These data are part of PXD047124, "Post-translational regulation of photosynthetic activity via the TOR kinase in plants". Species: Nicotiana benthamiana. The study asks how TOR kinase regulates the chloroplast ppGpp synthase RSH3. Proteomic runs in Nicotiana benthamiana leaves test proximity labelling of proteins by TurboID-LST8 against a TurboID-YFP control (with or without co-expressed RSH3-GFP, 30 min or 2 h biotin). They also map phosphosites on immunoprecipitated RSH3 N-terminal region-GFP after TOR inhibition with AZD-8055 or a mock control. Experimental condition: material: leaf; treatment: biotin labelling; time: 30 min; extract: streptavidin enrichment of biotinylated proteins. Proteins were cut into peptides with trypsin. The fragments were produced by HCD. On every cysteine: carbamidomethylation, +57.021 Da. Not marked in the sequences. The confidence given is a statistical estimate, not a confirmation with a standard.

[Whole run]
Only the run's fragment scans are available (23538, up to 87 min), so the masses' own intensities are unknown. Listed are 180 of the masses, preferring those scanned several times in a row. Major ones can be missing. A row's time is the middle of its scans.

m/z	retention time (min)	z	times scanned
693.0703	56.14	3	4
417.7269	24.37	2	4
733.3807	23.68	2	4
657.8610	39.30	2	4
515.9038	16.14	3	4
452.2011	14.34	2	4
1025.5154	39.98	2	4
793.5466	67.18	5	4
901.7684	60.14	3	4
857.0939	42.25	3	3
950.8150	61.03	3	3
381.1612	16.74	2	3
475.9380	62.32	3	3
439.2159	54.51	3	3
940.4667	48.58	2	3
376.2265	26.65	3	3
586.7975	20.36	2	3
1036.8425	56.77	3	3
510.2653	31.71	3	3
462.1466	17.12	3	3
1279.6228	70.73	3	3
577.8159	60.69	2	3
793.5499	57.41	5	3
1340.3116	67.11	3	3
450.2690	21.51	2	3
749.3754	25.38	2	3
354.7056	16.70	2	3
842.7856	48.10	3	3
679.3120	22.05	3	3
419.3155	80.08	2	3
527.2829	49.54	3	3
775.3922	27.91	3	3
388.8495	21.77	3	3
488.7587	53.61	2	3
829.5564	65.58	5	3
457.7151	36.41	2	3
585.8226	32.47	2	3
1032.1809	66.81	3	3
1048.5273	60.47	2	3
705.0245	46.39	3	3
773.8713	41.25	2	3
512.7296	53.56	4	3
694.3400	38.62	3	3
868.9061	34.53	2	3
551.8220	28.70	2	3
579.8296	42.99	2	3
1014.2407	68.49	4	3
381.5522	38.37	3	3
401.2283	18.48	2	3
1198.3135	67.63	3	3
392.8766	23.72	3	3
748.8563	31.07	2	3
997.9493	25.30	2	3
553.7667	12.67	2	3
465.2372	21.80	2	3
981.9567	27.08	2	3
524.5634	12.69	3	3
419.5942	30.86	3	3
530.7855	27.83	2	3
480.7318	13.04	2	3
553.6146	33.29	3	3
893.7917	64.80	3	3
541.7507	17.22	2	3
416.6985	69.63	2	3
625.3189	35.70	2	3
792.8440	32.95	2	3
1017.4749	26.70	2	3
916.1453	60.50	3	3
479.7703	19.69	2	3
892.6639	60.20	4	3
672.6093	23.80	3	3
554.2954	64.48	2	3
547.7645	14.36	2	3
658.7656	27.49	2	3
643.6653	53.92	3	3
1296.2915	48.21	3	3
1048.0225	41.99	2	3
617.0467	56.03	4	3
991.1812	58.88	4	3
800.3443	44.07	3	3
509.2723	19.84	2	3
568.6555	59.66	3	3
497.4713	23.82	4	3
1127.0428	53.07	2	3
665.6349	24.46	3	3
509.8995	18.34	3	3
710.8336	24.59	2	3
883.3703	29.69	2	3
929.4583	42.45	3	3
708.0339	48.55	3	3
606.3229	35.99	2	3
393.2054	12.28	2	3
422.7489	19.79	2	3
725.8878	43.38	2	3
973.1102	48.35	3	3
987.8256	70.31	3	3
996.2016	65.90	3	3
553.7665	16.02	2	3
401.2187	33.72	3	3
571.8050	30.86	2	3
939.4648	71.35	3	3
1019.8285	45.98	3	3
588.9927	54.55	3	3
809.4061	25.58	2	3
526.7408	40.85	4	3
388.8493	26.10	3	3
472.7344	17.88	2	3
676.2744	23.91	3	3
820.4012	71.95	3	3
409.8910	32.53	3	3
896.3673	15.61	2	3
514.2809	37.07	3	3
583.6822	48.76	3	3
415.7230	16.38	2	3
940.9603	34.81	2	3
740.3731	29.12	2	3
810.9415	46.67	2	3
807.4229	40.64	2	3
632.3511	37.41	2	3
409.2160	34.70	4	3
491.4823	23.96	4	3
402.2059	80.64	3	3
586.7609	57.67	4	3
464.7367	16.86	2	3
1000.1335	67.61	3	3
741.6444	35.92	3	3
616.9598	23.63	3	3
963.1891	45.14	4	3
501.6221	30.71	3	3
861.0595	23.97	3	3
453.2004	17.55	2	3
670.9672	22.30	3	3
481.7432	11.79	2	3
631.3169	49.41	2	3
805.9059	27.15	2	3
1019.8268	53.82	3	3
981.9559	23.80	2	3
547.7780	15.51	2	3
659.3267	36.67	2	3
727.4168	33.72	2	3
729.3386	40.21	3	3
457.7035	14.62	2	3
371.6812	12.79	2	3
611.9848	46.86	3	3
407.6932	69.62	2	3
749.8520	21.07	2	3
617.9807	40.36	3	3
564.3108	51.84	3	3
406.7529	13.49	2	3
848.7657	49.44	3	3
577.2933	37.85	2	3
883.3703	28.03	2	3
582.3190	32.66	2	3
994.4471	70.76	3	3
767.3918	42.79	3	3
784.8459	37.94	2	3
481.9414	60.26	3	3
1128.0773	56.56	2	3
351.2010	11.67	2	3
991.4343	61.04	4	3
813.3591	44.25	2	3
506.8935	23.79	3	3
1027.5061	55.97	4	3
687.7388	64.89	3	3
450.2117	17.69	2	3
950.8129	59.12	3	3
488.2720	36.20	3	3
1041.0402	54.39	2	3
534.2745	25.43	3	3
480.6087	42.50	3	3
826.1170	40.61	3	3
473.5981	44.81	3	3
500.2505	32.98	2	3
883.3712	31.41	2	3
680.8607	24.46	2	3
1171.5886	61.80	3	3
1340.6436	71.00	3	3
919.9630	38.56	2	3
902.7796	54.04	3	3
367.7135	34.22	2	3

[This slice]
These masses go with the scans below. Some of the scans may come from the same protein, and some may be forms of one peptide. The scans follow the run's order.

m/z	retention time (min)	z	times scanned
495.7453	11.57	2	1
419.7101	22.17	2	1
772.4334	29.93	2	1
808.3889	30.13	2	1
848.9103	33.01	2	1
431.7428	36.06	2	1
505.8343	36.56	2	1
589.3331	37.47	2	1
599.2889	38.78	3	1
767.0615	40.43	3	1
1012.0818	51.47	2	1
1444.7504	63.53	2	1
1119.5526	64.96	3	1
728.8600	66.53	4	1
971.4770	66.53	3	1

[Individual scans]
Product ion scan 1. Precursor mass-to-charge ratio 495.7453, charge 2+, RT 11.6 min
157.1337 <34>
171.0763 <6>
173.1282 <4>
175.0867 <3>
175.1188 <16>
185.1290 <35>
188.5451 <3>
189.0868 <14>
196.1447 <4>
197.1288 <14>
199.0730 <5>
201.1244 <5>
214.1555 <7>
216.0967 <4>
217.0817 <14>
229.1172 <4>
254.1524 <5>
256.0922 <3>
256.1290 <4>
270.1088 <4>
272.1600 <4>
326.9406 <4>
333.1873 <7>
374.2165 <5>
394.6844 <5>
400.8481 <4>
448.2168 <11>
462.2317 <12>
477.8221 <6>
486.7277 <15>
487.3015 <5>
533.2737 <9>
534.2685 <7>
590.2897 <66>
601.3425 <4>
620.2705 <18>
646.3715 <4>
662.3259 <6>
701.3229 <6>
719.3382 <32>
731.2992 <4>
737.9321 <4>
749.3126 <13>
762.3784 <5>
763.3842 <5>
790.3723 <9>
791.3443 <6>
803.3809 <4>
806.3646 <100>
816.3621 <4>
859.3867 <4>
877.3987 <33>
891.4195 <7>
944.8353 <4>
Interpretation: LASEGAETGR, confident
From: CBS domain-containing protein CBSCBSPB5-like (LOC104222767, A0A1U7VX48, Nicotiana sylvestris)
What each peak is:
175.1188: y(1)
333.1873: y(3)
462.2317: y(4)
533.2737: y(5)
590.2897: y(6)
719.3382: y(7)
806.3646: y(8)
877.3987: y(9)
185.1290: b(2)
272.1600: b(3)
816.3621: b(9)
701.3229: y(7)-H2O
394.6844: y(8)-H2O++
859.3867: y(9)-H2O
254.1524: b(3)-H2O
157.1337: a(2)
189.0868: int. SE-CO
199.0730: int. SE-H2O
217.0817: int. SE

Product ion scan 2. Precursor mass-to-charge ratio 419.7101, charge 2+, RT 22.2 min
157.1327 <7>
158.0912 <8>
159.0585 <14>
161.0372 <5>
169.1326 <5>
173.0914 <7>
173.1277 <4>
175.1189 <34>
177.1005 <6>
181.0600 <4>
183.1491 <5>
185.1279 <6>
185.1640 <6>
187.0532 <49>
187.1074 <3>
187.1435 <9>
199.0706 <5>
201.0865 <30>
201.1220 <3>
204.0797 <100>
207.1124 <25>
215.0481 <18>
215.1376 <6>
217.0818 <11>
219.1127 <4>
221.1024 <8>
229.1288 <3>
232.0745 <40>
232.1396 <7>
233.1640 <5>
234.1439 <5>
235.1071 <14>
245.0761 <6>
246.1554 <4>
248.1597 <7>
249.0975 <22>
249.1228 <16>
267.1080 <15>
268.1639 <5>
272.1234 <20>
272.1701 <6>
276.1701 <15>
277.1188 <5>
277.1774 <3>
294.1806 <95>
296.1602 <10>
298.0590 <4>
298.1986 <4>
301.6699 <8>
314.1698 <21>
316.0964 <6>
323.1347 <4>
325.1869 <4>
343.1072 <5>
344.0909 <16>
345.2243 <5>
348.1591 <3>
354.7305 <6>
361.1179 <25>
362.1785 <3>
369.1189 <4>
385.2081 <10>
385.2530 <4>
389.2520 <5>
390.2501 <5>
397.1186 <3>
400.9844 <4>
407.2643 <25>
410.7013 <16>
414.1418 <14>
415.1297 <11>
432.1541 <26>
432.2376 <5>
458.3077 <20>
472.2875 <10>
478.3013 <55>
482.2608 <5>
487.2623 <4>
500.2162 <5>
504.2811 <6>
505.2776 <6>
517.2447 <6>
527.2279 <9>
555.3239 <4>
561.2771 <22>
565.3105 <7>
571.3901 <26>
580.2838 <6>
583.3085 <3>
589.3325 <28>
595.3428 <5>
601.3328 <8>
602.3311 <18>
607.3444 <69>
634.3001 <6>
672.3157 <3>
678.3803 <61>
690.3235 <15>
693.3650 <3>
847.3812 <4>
Interpretation: CAEALFK, likely
What each peak is:
294.1806: y(2)
407.2643: y(3)
478.3013: y(4)
607.3444: y(5)
678.3803: y(6)
232.0745: b(2)
361.1179: b(3)
432.1541: b(4)
276.1701: y(2)-H2O
389.2520: y(3)-H2O
589.3325: y(5)-H2O
343.1072: b(3)-H2O
414.1418: b(4)-H2O
527.2279: b(5)-H2O
204.0797: a(2)
410.7013: precursor-H2O++
157.1327: int. AL-CO
173.0914: int. AE-CO
185.1279: int. AL
201.0865: int. AE
272.1234: int. AEA
296.1602: int. EAL-H2O
314.1698: int. EAL
385.2081: int. AEAL

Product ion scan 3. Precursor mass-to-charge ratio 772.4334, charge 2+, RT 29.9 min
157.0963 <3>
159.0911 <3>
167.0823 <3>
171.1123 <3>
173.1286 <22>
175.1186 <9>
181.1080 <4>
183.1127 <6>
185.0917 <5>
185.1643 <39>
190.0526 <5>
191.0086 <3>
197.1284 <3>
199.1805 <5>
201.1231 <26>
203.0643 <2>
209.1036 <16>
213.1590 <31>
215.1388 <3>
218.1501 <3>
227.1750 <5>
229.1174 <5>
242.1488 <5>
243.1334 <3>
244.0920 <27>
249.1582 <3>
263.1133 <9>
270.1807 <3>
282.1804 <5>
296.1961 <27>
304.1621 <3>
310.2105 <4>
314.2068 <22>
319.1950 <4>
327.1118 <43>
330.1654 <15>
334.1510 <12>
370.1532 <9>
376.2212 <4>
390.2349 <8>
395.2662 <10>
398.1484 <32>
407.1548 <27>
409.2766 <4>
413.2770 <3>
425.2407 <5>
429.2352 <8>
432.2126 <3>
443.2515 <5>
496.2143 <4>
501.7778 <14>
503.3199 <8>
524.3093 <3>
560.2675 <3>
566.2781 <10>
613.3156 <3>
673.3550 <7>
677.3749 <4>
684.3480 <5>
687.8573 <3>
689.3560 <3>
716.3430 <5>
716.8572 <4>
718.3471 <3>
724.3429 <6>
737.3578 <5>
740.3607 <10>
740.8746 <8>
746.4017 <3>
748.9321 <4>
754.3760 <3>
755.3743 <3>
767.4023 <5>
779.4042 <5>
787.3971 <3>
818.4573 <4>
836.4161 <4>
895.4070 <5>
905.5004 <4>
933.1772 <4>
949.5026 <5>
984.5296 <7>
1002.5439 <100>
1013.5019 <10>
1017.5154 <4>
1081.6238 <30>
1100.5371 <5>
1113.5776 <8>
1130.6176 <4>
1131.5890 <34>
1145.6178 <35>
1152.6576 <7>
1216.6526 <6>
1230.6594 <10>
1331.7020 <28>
Interpretation: IVTVEPSDTVLATAK, confident
From: a variant or close relative of CBS domain-containing protein CBSCBSPB5-like (LOC104222767, A0A1U7VX48, Nicotiana sylvestris)
What each peak is:
218.1501: y(2)
319.1950: y(3)
390.2349: y(4)
503.3199: y(5)
818.4573: y(8)
905.5004: y(9)
1002.5439: y(10)
501.7778: y(10)++
1131.5890: y(11)
1230.6594: y(12)
1331.7020: y(13)
213.1590: b(2)
314.2068: b(3)
413.2770: b(4)
201.1231: y(2)-NH3
984.5296: y(10)-H2O
1113.5776: y(11)-H2O
296.1961: b(3)-H2O
395.2662: b(4)-H2O
524.3093: b(5)-H2O
185.1643: a(2)
157.0963: int. PS-CO
167.0823: int. PS-H2O
185.0917: int. PS
203.0643: int. SD
229.1174: int. VE
330.1654: int. TVE
429.2352: int. VTVE
613.3156: int. PSDTVL

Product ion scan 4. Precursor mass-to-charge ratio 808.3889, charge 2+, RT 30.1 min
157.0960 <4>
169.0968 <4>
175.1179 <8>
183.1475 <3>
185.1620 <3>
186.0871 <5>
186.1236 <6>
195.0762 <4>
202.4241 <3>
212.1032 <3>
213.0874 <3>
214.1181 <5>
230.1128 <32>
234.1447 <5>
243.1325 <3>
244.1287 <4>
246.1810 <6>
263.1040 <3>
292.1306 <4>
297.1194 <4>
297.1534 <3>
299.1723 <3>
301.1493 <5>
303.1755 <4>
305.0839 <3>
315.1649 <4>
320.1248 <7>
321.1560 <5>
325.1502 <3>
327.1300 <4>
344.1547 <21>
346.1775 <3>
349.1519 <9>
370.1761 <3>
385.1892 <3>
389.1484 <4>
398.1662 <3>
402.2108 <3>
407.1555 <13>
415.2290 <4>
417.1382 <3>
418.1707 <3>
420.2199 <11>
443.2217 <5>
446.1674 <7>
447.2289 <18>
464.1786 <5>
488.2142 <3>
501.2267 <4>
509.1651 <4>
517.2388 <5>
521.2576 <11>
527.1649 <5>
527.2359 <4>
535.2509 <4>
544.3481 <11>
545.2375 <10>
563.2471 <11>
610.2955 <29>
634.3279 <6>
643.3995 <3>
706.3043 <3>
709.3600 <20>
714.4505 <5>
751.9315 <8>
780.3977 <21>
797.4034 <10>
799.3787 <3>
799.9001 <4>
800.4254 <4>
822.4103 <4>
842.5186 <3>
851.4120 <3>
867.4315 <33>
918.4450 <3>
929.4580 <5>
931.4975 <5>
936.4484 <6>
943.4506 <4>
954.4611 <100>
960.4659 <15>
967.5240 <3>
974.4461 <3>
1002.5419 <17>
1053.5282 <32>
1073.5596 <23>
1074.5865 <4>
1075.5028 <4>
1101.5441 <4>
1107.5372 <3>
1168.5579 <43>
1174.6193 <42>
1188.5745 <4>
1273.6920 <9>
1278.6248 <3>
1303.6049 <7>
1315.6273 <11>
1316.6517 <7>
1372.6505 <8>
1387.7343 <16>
Interpretation: VGSGFDVSSAVYGSQR, confident
From: phosphomevalonate kinase (LOC104216953, A0A1U7VBJ0, Nicotiana sylvestris)
What each peak is:
175.1179: y(1)
303.1755: y(2)
447.2289: y(4)
610.2955: y(5)
709.3600: y(6)
780.3977: y(7)
867.4315: y(8)
954.4611: y(9)
1053.5282: y(10)
1168.5579: y(11)
1315.6273: y(12)
1372.6505: y(13)
157.0960: b(2)
244.1287: b(3)
301.1493: b(4)
563.2471: b(6)
936.4484: y(9)-H2O
545.2375: b(6)-H2O
535.2509: a(6)
799.3787: precursor-H2O++
263.1040: int. FD
292.1306: int. SGF
320.1248: int. GFD
349.1519: int. GSGF
407.1555: int. SGFD

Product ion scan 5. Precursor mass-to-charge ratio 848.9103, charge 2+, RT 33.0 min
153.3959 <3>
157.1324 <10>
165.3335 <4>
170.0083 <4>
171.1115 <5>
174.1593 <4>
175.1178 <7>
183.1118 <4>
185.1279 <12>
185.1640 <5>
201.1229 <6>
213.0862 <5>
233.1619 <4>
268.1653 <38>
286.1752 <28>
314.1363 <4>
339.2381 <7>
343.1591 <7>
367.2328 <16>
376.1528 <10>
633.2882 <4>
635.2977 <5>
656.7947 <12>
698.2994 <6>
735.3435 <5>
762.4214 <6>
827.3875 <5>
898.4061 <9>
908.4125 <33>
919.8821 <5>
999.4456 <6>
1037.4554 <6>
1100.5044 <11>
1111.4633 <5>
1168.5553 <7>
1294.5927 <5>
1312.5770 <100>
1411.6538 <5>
Interpretation: ALTVPDTTSIYEACR, confident
From: CBS domain-containing protein CBSCBSPB5-like (LOC104222767, A0A1U7VX48, Nicotiana sylvestris)
What each peak is:
175.1178: y(1)
698.2994: y(5)
898.4061: y(7)
999.4456: y(8)
1100.5044: y(9)
1312.5770: y(11)
656.7947: y(11)++
1411.6538: y(12)
185.1279: b(2)
286.1752: b(3)
268.1653: b(3)-H2O
367.2328: b(4)-H2O
157.1324: a(2)
183.1118: int. TV-H2O
201.1229: int. TV
213.0862: int. PD
314.1363: int. PDT

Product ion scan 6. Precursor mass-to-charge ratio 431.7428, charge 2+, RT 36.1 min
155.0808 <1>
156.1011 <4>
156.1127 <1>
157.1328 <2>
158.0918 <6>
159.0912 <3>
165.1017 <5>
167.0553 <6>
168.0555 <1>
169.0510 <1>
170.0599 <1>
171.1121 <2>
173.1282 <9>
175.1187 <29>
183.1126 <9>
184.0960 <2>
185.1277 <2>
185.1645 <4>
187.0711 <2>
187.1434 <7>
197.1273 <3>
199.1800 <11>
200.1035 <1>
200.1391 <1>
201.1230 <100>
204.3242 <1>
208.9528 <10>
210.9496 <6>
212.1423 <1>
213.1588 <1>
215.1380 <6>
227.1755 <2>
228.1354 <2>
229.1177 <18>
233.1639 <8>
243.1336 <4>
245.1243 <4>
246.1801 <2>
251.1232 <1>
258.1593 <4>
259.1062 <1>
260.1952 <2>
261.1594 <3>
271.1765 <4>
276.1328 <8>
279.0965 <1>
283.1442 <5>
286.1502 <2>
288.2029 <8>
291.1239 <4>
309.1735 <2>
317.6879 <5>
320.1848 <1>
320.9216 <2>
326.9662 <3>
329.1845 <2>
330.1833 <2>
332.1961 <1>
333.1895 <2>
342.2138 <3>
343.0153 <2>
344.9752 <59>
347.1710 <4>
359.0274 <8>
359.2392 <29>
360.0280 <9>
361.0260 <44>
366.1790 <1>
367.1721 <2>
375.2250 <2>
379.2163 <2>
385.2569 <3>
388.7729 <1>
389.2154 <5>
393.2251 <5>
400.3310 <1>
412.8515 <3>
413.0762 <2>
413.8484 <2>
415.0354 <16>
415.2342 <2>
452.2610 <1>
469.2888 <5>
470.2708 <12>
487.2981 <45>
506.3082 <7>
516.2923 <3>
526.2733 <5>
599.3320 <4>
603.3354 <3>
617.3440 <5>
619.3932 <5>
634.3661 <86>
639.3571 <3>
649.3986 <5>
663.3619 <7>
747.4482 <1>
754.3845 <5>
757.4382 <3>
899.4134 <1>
Interpretation: DLFQALR, confident
From: Dolichyl-diphosphooligosaccharide--protein glycosyltransferase subunit 2 (LOC104236922, A0A1U7XQS2, Nicotiana sylvestris)
What each peak is:
175.1187: y(1)
288.2029: y(2)
359.2392: y(3)
487.2981: y(4)
634.3661: y(5)
317.6879: y(5)++
747.4482: y(6)
229.1177: b(2)
158.0918: y(1)-NH3
271.1765: y(2)-NH3
342.2138: y(3)-NH3
469.2888: y(4)-H2O
470.2708: y(4)-NH3
617.3440: y(5)-NH3
309.1735: y(5)-NH3++
201.1230: a(2)
157.1328: int. AL-CO
185.1277: int. AL
200.1035: int. QA
233.1639: int. LF-CO
261.1594: int. LF
276.1328: int. FQ
347.1710: int. FQA
389.2154: int. LFQ

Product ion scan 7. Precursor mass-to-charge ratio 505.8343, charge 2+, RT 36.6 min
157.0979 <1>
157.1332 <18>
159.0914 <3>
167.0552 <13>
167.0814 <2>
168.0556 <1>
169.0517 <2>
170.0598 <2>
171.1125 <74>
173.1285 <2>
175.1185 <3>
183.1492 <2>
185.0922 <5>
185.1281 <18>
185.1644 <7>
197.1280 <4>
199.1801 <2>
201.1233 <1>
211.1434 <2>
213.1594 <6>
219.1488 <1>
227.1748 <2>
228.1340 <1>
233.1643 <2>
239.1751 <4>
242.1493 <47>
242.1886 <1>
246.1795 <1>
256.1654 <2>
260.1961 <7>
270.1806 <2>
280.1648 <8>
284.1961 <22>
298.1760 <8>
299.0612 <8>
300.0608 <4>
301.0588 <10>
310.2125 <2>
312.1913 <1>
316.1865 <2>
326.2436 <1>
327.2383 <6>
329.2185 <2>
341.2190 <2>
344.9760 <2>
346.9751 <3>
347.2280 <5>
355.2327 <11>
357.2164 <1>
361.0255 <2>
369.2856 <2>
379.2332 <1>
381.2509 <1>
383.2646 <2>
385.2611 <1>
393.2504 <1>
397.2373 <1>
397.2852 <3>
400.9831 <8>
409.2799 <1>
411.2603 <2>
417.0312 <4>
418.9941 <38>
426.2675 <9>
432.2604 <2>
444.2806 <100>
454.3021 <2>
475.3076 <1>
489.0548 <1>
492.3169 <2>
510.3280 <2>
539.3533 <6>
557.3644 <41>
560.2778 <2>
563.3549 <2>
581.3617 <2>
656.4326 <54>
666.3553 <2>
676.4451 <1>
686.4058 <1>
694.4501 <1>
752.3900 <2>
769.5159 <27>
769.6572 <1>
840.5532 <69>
Interpretation: AVALVLPSLK, confident
From: Glyceraldehyde-3-phosphate dehydrogenase (LOC104246338, A0A1U7YMI0, Nicotiana sylvestris)
What each peak is:
260.1961: y(2)
347.2280: y(3)
444.2806: y(4)
557.3644: y(5)
656.4326: y(6)
769.5159: y(7)
385.2611: y(7)++
840.5532: y(8)
171.1125: b(2)
242.1493: b(3)
355.2327: b(4)
454.3021: b(5)
329.2185: y(3)-H2O
426.2675: y(4)-H2O
539.3533: y(5)-H2O
270.1806: y(5)-H2O++
327.2383: a(4)
157.0979: int. PS-CO
157.1332: int. AL-CO
167.0814: int. PS-H2O
173.1285: int. SL-CO
183.1492: int. LP-CO
185.0922: int. PS
185.1281: int. AL
185.1644: int. LV-CO
201.1233: int. SL
211.1434: int. LP
213.1594: int. LV
280.1648: int. LPS-H2O
284.1961: int. VAL
298.1760: int. LPS
310.2125: int. VLP
326.2436: int. LVL
383.2646: int. VALV
411.2603: int. LPSL

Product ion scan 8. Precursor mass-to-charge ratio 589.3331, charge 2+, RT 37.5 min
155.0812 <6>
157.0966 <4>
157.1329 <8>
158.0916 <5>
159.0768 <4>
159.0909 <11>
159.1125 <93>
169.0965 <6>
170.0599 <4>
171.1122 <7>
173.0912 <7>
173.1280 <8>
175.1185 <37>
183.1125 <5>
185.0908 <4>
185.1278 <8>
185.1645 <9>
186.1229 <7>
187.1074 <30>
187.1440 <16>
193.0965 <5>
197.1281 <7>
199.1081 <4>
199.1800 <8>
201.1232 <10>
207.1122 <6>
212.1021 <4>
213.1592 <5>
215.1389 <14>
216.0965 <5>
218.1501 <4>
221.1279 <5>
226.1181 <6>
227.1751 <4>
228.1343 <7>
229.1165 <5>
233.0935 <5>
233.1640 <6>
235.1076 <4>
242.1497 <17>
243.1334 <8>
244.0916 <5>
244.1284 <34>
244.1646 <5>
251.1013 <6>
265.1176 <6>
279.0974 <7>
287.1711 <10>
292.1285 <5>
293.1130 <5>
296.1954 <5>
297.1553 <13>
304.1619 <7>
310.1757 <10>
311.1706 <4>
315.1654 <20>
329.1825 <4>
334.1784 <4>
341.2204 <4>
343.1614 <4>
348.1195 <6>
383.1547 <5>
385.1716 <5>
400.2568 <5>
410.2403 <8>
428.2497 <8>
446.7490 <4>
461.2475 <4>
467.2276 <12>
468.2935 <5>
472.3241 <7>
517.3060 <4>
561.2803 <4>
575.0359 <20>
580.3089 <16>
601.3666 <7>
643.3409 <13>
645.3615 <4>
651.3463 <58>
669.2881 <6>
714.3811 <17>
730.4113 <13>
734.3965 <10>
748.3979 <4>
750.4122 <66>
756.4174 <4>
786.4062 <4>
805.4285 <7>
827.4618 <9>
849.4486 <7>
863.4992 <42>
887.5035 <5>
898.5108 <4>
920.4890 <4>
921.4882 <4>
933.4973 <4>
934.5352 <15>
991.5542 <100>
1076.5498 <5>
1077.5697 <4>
Interpretation: SVGALVALYER, confident
From: Glucose-6-phosphate isomerase (LOC104220853, A0A1U7W784, Nicotiana sylvestris)
What each peak is:
175.1185: y(1)
304.1619: y(2)
467.2276: y(3)
580.3089: y(4)
651.3463: y(5)
750.4122: y(6)
863.4992: y(7)
934.5352: y(8)
991.5542: y(9)
187.1074: b(2)
244.1284: b(3)
315.1654: b(4)
428.2497: b(5)
158.0916: y(1)-NH3
169.0965: b(2)-H2O
226.1181: b(3)-H2O
297.1553: b(4)-H2O
410.2403: b(5)-H2O
159.1125: a(2)
287.1711: a(4)
400.2568: a(5)
157.0966: int. VG
157.1329: int. AL-CO
171.1122: int. VA
185.1278: int. AL
185.1645: int. LV-CO
213.1592: int. LV
228.1343: int. VGA
242.1497: int. GAL
265.1176: int. YE-CO
293.1130: int. YE
341.2204: int. VGAL

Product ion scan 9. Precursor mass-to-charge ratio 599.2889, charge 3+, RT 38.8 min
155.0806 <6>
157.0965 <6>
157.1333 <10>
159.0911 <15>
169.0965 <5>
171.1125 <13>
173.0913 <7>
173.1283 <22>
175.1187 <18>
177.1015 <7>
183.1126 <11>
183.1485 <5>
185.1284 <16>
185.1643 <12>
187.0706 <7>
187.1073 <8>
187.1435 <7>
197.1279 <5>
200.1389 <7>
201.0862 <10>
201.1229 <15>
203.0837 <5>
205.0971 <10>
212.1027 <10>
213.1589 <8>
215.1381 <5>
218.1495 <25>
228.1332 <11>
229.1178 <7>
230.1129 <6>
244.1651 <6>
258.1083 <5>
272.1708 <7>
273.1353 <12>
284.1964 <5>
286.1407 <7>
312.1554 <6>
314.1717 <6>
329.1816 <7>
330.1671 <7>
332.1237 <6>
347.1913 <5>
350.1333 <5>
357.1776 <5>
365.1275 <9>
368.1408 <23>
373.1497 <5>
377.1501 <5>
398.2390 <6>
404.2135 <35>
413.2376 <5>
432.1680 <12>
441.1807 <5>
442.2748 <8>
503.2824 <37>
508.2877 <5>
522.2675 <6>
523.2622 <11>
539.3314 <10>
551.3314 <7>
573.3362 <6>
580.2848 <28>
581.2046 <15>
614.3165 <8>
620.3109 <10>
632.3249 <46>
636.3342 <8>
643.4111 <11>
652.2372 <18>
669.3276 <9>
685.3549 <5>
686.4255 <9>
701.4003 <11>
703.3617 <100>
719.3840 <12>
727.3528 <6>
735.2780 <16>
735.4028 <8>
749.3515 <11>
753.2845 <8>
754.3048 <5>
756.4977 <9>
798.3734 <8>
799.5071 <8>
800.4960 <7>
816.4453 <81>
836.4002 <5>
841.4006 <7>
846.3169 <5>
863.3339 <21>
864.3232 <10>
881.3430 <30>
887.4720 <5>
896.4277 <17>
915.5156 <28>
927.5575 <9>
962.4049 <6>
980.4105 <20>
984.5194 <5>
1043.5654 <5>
Interpretation: FGCTDATQVLAEVGEAK, confident
From: Ribulose bisphosphate carboxylase small subunit, chloroplastic (LOC107771723, Q84QE5, Nicotiana tabacum)
What each peak is:
218.1495: y(2)
347.1913: y(3)
404.2135: y(4)
503.2824: y(5)
632.3249: y(6)
703.3617: y(7)
816.4453: y(8)
915.5156: y(9)
1043.5654: y(10)
205.0971: b(2)
365.1275: b(3)
581.2046: b(5)
652.2372: b(6)
753.2845: b(7)
881.3430: b(8)
980.4105: b(9)
200.1389: y(2)-H2O
201.1229: y(2)-NH3
329.1816: y(3)-H2O
330.1671: y(3)-NH3
614.3165: y(6)-H2O
685.3549: y(7)-H2O
735.2780: b(7)-H2O
863.3339: b(8)-H2O
864.3232: b(8)-NH3
962.4049: b(9)-H2O
177.1015: a(2)
155.0806: int. AT-H2O
157.0965: int. VG
157.1333: int. LA-CO
173.0913: int. AT
185.1284: int. LA
185.1643: int. VL-CO
187.0706: int. DA
201.0862: int. AE
212.1027: int. TQ-H2O
213.1589: int. VL
228.1332: int. QV
229.1178: int. EV
230.1129: int. TQ
258.1083: int. GEA
284.1964: int. VLA
286.1407: int. EVG
314.1717: int. LAE
357.1776: int. AEVG
413.2376: int. VLAE

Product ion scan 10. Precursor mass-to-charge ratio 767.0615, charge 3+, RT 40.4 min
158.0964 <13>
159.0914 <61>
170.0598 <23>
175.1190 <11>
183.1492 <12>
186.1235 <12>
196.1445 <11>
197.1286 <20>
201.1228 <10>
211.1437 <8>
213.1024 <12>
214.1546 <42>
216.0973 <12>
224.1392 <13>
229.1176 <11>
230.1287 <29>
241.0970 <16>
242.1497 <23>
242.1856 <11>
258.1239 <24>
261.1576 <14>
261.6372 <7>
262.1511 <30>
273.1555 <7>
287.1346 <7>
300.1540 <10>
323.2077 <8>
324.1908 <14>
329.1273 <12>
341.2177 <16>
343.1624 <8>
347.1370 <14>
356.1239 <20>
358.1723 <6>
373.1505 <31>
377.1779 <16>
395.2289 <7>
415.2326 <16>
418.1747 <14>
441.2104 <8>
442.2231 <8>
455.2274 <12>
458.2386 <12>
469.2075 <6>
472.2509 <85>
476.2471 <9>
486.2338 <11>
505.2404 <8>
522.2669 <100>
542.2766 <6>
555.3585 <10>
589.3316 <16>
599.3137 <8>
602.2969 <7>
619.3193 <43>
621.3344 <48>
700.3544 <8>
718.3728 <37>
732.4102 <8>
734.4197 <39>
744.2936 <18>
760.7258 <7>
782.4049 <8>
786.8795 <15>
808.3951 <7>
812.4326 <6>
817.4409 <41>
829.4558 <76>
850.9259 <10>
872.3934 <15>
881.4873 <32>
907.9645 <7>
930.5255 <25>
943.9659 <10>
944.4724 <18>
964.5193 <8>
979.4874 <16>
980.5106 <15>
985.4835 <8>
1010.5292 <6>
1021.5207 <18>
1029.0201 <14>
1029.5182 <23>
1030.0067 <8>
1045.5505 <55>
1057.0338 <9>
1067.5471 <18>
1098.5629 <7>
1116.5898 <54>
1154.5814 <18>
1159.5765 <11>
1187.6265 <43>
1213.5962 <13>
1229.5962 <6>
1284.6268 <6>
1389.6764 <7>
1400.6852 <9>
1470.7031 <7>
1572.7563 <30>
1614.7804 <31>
Interpretation: WADIIKPGCVNTDPIFPNNK, probable
From: Chlorophyll a-b binding protein, chloroplastic (LOC104223932, A0A1U7W986, Nicotiana sylvestris)
What each peak is:
261.1576: y(2)
472.2509: y(4)
619.3193: y(5)
732.4102: y(6)
829.4558: y(7)
415.2326: y(7)++
944.4724: y(8)
1159.5765: y(10)
1572.7563: y(14)
786.8795: y(14)++
850.9259: y(15)++
1021.5207: y(18)++
1057.0338: y(19)++
258.1239: b(2)
373.1505: b(3)
486.2338: b(4)
599.3137: b(5)
881.4873: b(8)
1470.7031: b(13)
358.1723: y(3)-NH3
455.2274: y(4)-NH3
602.2969: y(5)-NH3
812.4326: y(7)-NH3
230.1287: a(2)
458.2386: a(4)
300.1540: int. ADI
159.0914: imm W
Looks chimeric with: QLVASGKPESFSGEFLVPSYR (3+, m/z 766.73): y(1) 175.1190, b(2) 242.1497, b(3) 341.2177, y(4) 522.2669, y(5) 621.3344, y(6) 734.4197, y(8) 1010.5292, y(9) 1067.5471, y(10) 1154.5814, y(14) 1614.7804

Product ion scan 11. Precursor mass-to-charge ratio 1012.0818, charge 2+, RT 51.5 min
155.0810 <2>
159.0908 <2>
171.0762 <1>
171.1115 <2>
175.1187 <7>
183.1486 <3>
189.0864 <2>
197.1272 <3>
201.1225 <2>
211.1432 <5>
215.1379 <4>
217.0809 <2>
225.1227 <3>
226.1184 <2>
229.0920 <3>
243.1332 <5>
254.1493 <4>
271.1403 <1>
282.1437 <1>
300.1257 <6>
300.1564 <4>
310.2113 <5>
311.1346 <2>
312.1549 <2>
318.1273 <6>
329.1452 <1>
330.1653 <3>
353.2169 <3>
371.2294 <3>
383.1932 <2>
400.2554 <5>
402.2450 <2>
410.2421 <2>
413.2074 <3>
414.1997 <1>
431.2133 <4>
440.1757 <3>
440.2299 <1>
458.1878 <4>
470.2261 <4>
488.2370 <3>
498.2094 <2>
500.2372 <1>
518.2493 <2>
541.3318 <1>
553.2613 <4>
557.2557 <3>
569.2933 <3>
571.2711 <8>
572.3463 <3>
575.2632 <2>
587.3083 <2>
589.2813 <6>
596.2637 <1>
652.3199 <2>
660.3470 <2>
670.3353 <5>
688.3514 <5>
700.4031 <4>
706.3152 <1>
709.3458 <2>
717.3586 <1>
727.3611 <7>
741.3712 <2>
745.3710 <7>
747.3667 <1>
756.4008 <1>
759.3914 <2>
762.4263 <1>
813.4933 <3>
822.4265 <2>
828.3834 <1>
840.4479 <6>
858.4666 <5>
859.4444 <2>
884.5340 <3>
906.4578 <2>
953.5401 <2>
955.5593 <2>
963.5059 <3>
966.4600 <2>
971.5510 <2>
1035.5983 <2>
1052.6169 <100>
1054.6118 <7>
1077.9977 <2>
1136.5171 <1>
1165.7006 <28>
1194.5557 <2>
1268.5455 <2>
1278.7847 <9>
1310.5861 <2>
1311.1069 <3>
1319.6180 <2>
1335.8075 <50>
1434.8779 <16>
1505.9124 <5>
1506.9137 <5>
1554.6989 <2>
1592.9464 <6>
Interpretation: TSELSAVGLLPAALQGINIR, confident
From: Glucose-6-phosphate isomerase (LOC104220853, A0A1U7W784, Nicotiana sylvestris)
What each peak is:
175.1187: y(1)
402.2450: y(3)
572.3463: y(5)
700.4031: y(6)
813.4933: y(7)
884.5340: y(8)
955.5593: y(9)
1052.6169: y(10)
1165.7006: y(11)
1278.7847: y(12)
1335.8075: y(13)
1434.8779: y(14)
1505.9124: y(15)
1592.9464: y(16)
189.0864: b(2)
318.1273: b(3)
431.2133: b(4)
518.2493: b(5)
589.2813: b(6)
688.3514: b(7)
745.3710: b(8)
1035.5983: y(10)-NH3
171.0762: b(2)-H2O
500.2372: b(5)-H2O
571.2711: b(6)-H2O
670.3353: b(7)-H2O
727.3611: b(8)-H2O
840.4479: b(9)-H2O
171.1115: int. AV
183.1486: int. LP-CO
201.1225: int. LS
211.1432: int. LP
215.1379: int. EL-CO
217.0809: int. SE
225.1227: int. EL-H2O
243.1332: int. EL
312.1549: int. SEL-H2O
330.1653: int. SEL
353.2169: int. LPAA
371.2294: int. LSAV
1506.9137: y(15) isotope

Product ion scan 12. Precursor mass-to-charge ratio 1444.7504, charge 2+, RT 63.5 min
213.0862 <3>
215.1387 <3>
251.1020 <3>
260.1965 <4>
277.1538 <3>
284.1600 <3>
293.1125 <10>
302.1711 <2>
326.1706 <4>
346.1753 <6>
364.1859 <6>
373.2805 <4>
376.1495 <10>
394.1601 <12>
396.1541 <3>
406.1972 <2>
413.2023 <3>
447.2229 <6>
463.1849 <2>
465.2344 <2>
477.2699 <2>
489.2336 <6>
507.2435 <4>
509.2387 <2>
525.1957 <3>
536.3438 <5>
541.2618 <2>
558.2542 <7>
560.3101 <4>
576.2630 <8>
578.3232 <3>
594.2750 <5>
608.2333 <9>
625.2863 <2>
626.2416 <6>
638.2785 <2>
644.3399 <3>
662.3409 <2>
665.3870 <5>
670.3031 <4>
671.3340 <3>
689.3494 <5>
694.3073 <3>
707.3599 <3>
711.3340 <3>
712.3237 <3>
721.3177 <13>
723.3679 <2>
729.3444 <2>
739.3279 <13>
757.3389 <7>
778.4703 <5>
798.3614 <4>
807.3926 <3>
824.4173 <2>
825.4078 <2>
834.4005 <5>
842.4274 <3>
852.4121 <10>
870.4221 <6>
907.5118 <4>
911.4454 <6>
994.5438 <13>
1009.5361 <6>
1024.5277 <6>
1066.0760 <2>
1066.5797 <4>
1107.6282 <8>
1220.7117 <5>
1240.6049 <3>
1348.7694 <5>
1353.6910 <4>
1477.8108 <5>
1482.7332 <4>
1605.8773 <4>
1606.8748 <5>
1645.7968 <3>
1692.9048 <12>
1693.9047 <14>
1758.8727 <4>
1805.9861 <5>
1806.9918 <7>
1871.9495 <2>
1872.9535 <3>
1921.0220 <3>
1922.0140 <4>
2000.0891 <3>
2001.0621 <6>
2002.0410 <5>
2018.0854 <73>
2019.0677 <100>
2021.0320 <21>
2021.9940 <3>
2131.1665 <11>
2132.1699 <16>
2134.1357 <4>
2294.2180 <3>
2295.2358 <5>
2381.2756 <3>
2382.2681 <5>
Interpretation: YETLSYLPDLSEEQLLSEIEYLLK, probable
From: Ribulose bisphosphate carboxylase small subunit, chloroplastic (LOC107771723, Q84QE5, Nicotiana tabacum)
What each peak is:
260.1965: y(2)
373.2805: y(3)
536.3438: y(4)
665.3870: y(5)
778.4703: y(6)
907.5118: y(7)
994.5438: y(8)
1107.6282: y(9)
1220.7117: y(10)
1348.7694: y(11)
1477.8108: y(12)
1922.0140: y(16)
2019.0677: y(17)
1066.5797: y(18)++
293.1125: b(2)
394.1601: b(3)
507.2435: b(4)
594.2750: b(5)
757.3389: b(6)
870.4221: b(7)
2002.0410: y(17)-NH3
376.1495: b(3)-H2O
489.2336: b(4)-H2O
576.2630: b(5)-H2O
739.3279: b(6)-H2O
852.4121: b(7)-H2O
729.3444: a(6)
842.4274: a(7)
213.0862: int. PD
215.1387: int. TL
251.1020: int. SY
277.1538: int. YL
284.1600: int. TLS-H2O
302.1711: int. TLS
326.1706: int. LPD
346.1753: int. LSY-H2O
364.1859: int. LSY
406.1972: int. IEY
413.2023: int. PDLS
465.2344: int. TLSY
477.2699: int. LSYL

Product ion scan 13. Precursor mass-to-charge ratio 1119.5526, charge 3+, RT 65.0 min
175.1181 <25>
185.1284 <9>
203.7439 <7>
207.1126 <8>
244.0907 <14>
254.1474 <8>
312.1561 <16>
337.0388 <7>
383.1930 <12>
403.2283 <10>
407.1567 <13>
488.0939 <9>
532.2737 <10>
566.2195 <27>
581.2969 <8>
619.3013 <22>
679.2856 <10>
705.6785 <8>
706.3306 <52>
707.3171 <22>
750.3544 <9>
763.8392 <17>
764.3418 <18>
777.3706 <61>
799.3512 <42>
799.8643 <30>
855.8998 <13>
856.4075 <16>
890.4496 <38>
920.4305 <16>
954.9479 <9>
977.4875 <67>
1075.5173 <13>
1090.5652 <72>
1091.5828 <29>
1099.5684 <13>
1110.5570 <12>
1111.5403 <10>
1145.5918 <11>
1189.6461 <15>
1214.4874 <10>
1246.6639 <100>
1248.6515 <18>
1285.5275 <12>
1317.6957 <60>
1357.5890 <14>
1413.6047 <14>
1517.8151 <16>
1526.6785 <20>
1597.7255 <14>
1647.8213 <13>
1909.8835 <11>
Interpretation: YSSNNPESSTFAAGIALESLAGVISLASSEIDR, confident
From: Dolichyl-diphosphooligosaccharide--protein glycosyltransferase subunit 2 (LOC104236922, A0A1U7XQS2, Nicotiana sylvestris)
What each peak is:
175.1181: y(1)
403.2283: y(3)
532.2737: y(4)
619.3013: y(5)
706.3306: y(6)
777.3706: y(7)
890.4496: y(8)
977.4875: y(9)
1090.5652: y(10)
1189.6461: y(11)
1246.6639: y(12)
1317.6957: y(13)
1517.8151: y(15)
566.2195: b(5)
1214.4874: b(11)
1285.5275: b(12)
1413.6047: b(14)
1526.6785: b(15)
1597.7255: b(16)
185.1284: int. IA

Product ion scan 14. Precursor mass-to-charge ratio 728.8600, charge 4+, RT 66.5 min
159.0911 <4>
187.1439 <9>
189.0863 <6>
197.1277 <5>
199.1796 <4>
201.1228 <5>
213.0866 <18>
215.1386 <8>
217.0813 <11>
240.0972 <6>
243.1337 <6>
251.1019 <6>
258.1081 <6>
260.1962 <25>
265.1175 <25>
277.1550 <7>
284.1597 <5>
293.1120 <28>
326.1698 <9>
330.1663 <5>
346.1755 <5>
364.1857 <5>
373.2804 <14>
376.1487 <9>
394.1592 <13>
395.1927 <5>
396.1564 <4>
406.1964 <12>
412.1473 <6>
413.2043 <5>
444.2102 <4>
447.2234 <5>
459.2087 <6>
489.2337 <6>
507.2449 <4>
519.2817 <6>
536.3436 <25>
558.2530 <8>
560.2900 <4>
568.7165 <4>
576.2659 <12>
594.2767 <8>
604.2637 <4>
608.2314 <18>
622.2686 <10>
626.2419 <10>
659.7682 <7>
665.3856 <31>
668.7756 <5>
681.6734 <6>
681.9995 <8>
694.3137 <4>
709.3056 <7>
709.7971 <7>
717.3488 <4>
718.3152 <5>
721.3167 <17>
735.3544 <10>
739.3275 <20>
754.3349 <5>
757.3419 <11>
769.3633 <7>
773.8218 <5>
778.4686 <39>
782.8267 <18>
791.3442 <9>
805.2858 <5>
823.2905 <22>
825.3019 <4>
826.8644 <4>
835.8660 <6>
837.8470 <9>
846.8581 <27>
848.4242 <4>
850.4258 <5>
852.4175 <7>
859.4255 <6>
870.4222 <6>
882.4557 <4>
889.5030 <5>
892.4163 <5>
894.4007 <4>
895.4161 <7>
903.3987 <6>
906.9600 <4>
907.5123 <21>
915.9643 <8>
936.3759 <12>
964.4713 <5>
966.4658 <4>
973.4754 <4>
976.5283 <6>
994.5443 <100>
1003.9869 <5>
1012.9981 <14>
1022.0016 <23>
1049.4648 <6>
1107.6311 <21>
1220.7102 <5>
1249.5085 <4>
Compared with scan 12, the neutral mass is about 23.92 Da heavier. Shared peaks include that scan's y(3), y(4), y(5), y(6), y(7), y(8), y(9) and y(10).
Interpretation: YETLSYLPDLSEEQLLSEIEYLLK, carrying an aluminium ion in place of three protons (+23.958 Da) at an undetermined site, probable
From: Ribulose bisphosphate carboxylase small subunit, chloroplastic (LOC107771723, Q84QE5, Nicotiana tabacum)
What each peak is:
260.1962: y(2)
373.2804: y(3)
187.1439: y(3)++
536.3436: y(4)
665.3856: y(5)
778.4686: y(6)
907.5123: y(7)
994.5443: y(8)
1107.6311: y(9)
1220.7102: y(10)
859.4255: y(14)++
915.9643: y(15)++
973.4754: y(16)++
1022.0016: y(17)++
293.1120: b(2)
394.1592: b(3)
507.2449: b(4)
594.2767: b(5)
757.3419: b(6)
870.4222: b(7)
889.5030: y(7)-H2O
976.5283: y(8)-H2O
850.4258: y(14)-H2O++
906.9600: y(15)-H2O++
964.4713: y(16)-H2O++
1012.9981: y(17)-H2O++
376.1487: b(3)-H2O
489.2337: b(4)-H2O
576.2659: b(5)-H2O
739.3275: b(6)-H2O
852.4175: b(7)-H2O
265.1175: a(2)
189.0863: int. SE-CO
197.1277: int. TL-H2O
201.1228: int. LS
213.0866: int. PD
215.1386: int. TL
217.0813: int. SE
240.0972: int. EQ-H2O
243.1337: int. EI
251.1019: int. SY
258.1081: int. EQ
277.1550: int. YL
326.1698: int. LPD
330.1663: int. LSE
346.1755: int. LSY-H2O
364.1857: int. LSY
406.1964: int. IEY
413.2043: int. PDLS
459.2087: int. SEIE
519.2817: int. IEYL

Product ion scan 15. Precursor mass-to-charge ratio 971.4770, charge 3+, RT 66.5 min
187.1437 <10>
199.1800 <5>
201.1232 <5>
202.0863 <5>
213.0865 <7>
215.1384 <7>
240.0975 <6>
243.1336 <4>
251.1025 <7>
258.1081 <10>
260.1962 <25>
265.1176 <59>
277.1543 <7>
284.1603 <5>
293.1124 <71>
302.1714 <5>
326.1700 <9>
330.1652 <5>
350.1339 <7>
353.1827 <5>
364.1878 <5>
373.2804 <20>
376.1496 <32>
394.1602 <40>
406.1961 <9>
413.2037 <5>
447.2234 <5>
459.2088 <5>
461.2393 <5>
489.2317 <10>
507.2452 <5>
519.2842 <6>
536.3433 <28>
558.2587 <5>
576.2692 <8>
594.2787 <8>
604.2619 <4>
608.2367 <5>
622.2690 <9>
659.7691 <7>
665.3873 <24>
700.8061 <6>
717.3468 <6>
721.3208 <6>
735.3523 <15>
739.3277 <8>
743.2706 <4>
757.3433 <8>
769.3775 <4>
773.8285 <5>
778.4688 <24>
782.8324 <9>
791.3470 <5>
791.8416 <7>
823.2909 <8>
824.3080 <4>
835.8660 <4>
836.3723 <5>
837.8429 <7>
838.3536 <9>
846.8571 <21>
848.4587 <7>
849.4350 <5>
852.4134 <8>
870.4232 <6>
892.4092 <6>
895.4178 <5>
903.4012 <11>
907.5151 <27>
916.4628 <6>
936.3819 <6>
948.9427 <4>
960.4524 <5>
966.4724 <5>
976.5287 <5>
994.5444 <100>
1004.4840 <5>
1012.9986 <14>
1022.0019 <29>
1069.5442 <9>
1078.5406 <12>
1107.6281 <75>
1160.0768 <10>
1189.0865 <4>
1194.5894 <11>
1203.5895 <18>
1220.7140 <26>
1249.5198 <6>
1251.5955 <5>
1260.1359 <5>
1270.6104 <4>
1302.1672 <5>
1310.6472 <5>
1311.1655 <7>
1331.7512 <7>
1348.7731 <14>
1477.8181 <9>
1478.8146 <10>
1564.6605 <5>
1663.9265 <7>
The same neutral mass as scan 14, in a different charge state and at about the same time. Shared peaks include that scan's y(4), y(5), y(6), y(7), y(8), y(9), y(10) and y(17)++.
Interpretation: YETLSYLPDLSEEQLLSEIEYLLK and an aluminium ion in place of three protons (+23.958 Da), position not fixed by the fragments, probable
From: Ribulose bisphosphate carboxylase small subunit, chloroplastic (LOC107771723, Q84QE5, Nicotiana tabacum)
What each peak is:
260.1962: y(2)
373.2804: y(3)
187.1437: y(3)++
536.3433: y(4)
665.3873: y(5)
778.4688: y(6)
907.5151: y(7)
994.5444: y(8)
1107.6281: y(9)
1220.7140: y(10)
1348.7731: y(11)
1477.8181: y(12)
1022.0019: y(17)++
1078.5406: y(18)++
1160.0768: y(19)++
1203.5895: y(20)++
1260.1359: y(21)++
1310.6472: y(22)++
293.1124: b(2)
394.1602: b(3)
507.2452: b(4)
594.2787: b(5)
757.3433: b(6)
870.4232: b(7)
1564.6605: b(13)
976.5287: y(8)-H2O
1331.7512: y(11)-NH3
1012.9986: y(17)-H2O++
1069.5442: y(18)-H2O++
1194.5894: y(20)-H2O++
1302.1672: y(22)-NH3++
376.1496: b(3)-H2O
489.2317: b(4)-H2O
576.2692: b(5)-H2O
739.3277: b(6)-H2O
852.4134: b(7)-H2O
265.1176: a(2)
201.1232: int. LS
213.0865: int. PD
215.1384: int. TL
240.0975: int. EQ-H2O
243.1336: int. EI
251.1025: int. SY
258.1081: int. EQ
277.1543: int. YL
284.1603: int. TLS-H2O
302.1714: int. TLS
326.1700: int. LPD
330.1652: int. LSE
364.1878: int. LSY
406.1961: int. IEY
413.2037: int. PDLS
459.2088: int. SEIE
461.2393: int. SYLP
519.2842: int. IEYL
1478.8146: y(12) isotope

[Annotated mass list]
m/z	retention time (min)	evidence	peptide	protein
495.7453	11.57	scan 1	LASEGAETGR	CBS domain-containing protein CBSCBSPB5-like (A0A1U7VX48)
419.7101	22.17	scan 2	CAEALFK (uncertain)	-
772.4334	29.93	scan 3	IVTVEPSDTVLATAK	a variant or close relative of CBS domain-containing protein CBSCBSPB5-like (A0A1U7VX48)
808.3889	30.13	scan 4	VGSGFDVSSAVYGSQR	phosphomevalonate kinase (A0A1U7VBJ0)
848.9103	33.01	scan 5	ALTVPDTTSIYEACR	CBS domain-containing protein CBSCBSPB5-like (A0A1U7VX48)
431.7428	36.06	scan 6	DLFQALR	Dolichyl-diphosphooligosaccharide--protein glycosyltransferase subunit 2 (A0A1U7XQS2)
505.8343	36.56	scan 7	AVALVLPSLK	Glyceraldehyde-3-phosphate dehydrogenase (A0A1U7YMI0)
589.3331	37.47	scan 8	SVGALVALYER	Glucose-6-phosphate isomerase (A0A1U7W784)
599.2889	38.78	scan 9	FGCTDATQVLAEVGEAK	Ribulose bisphosphate carboxylase small subunit, chloroplastic (Q84QE5)
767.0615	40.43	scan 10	WADIIKPGCVNTDPIFPNNK	Chlorophyll a-b binding protein, chloroplastic (A0A1U7W986)
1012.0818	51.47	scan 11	TSELSAVGLLPAALQGINIR	Glucose-6-phosphate isomerase (A0A1U7W784)
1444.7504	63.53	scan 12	YETLSYLPDLSEEQLLSEIEYLLK	Ribulose bisphosphate carboxylase small subunit, chloroplastic (Q84QE5)
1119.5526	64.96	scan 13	YSSNNPESSTFAAGIALESLAGVISLASSEIDR	Dolichyl-diphosphooligosaccharide--protein glycosyltransferase subunit 2 (A0A1U7XQS2)
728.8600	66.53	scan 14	YETLSYLPDLSEEQLLSEIEYLLK and an aluminium ion in place of three protons (+23.958 Da), position not fixed by the fragments	Ribulose bisphosphate carboxylase small subunit, chloroplastic (Q84QE5)
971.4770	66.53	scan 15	YETLSYLPDLSEEQLLSEIEYLLK and an aluminium ion in place of three protons (+23.958 Da), position not fixed by the fragments	Ribulose bisphosphate carboxylase small subunit, chloroplastic (Q84QE5)

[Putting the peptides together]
- Scans 1, 3 and 5: 3 peptides of CBS domain-containing protein CBSCBSPB5-like (LOC104222767, A0A1U7VX48, Nicotiana sylvestris) or of its close relatives.
- Scans 6 and 13: 2 peptides of Dolichyl-diphosphooligosaccharide--protein glycosyltransferase subunit 2 (LOC104236922, A0A1U7XQS2, Nicotiana sylvestris). These scans cover residues 89-95 and 172-204 of its 689 residues.
- Scans 8 and 11: 2 peptides of Glucose-6-phosphate isomerase (LOC104220853, A0A1U7W784, Nicotiana sylvestris). These scans cover residues 311-330 and 495-505 of its 615 residues.
- Scans 9, 12, 14 and 15: 2 peptides of Ribulose bisphosphate carboxylase small subunit, chloroplastic (LOC107771723, Q84QE5, Nicotiana tabacum). These scans cover residues 69-92 and 132-148 of its 180 residues.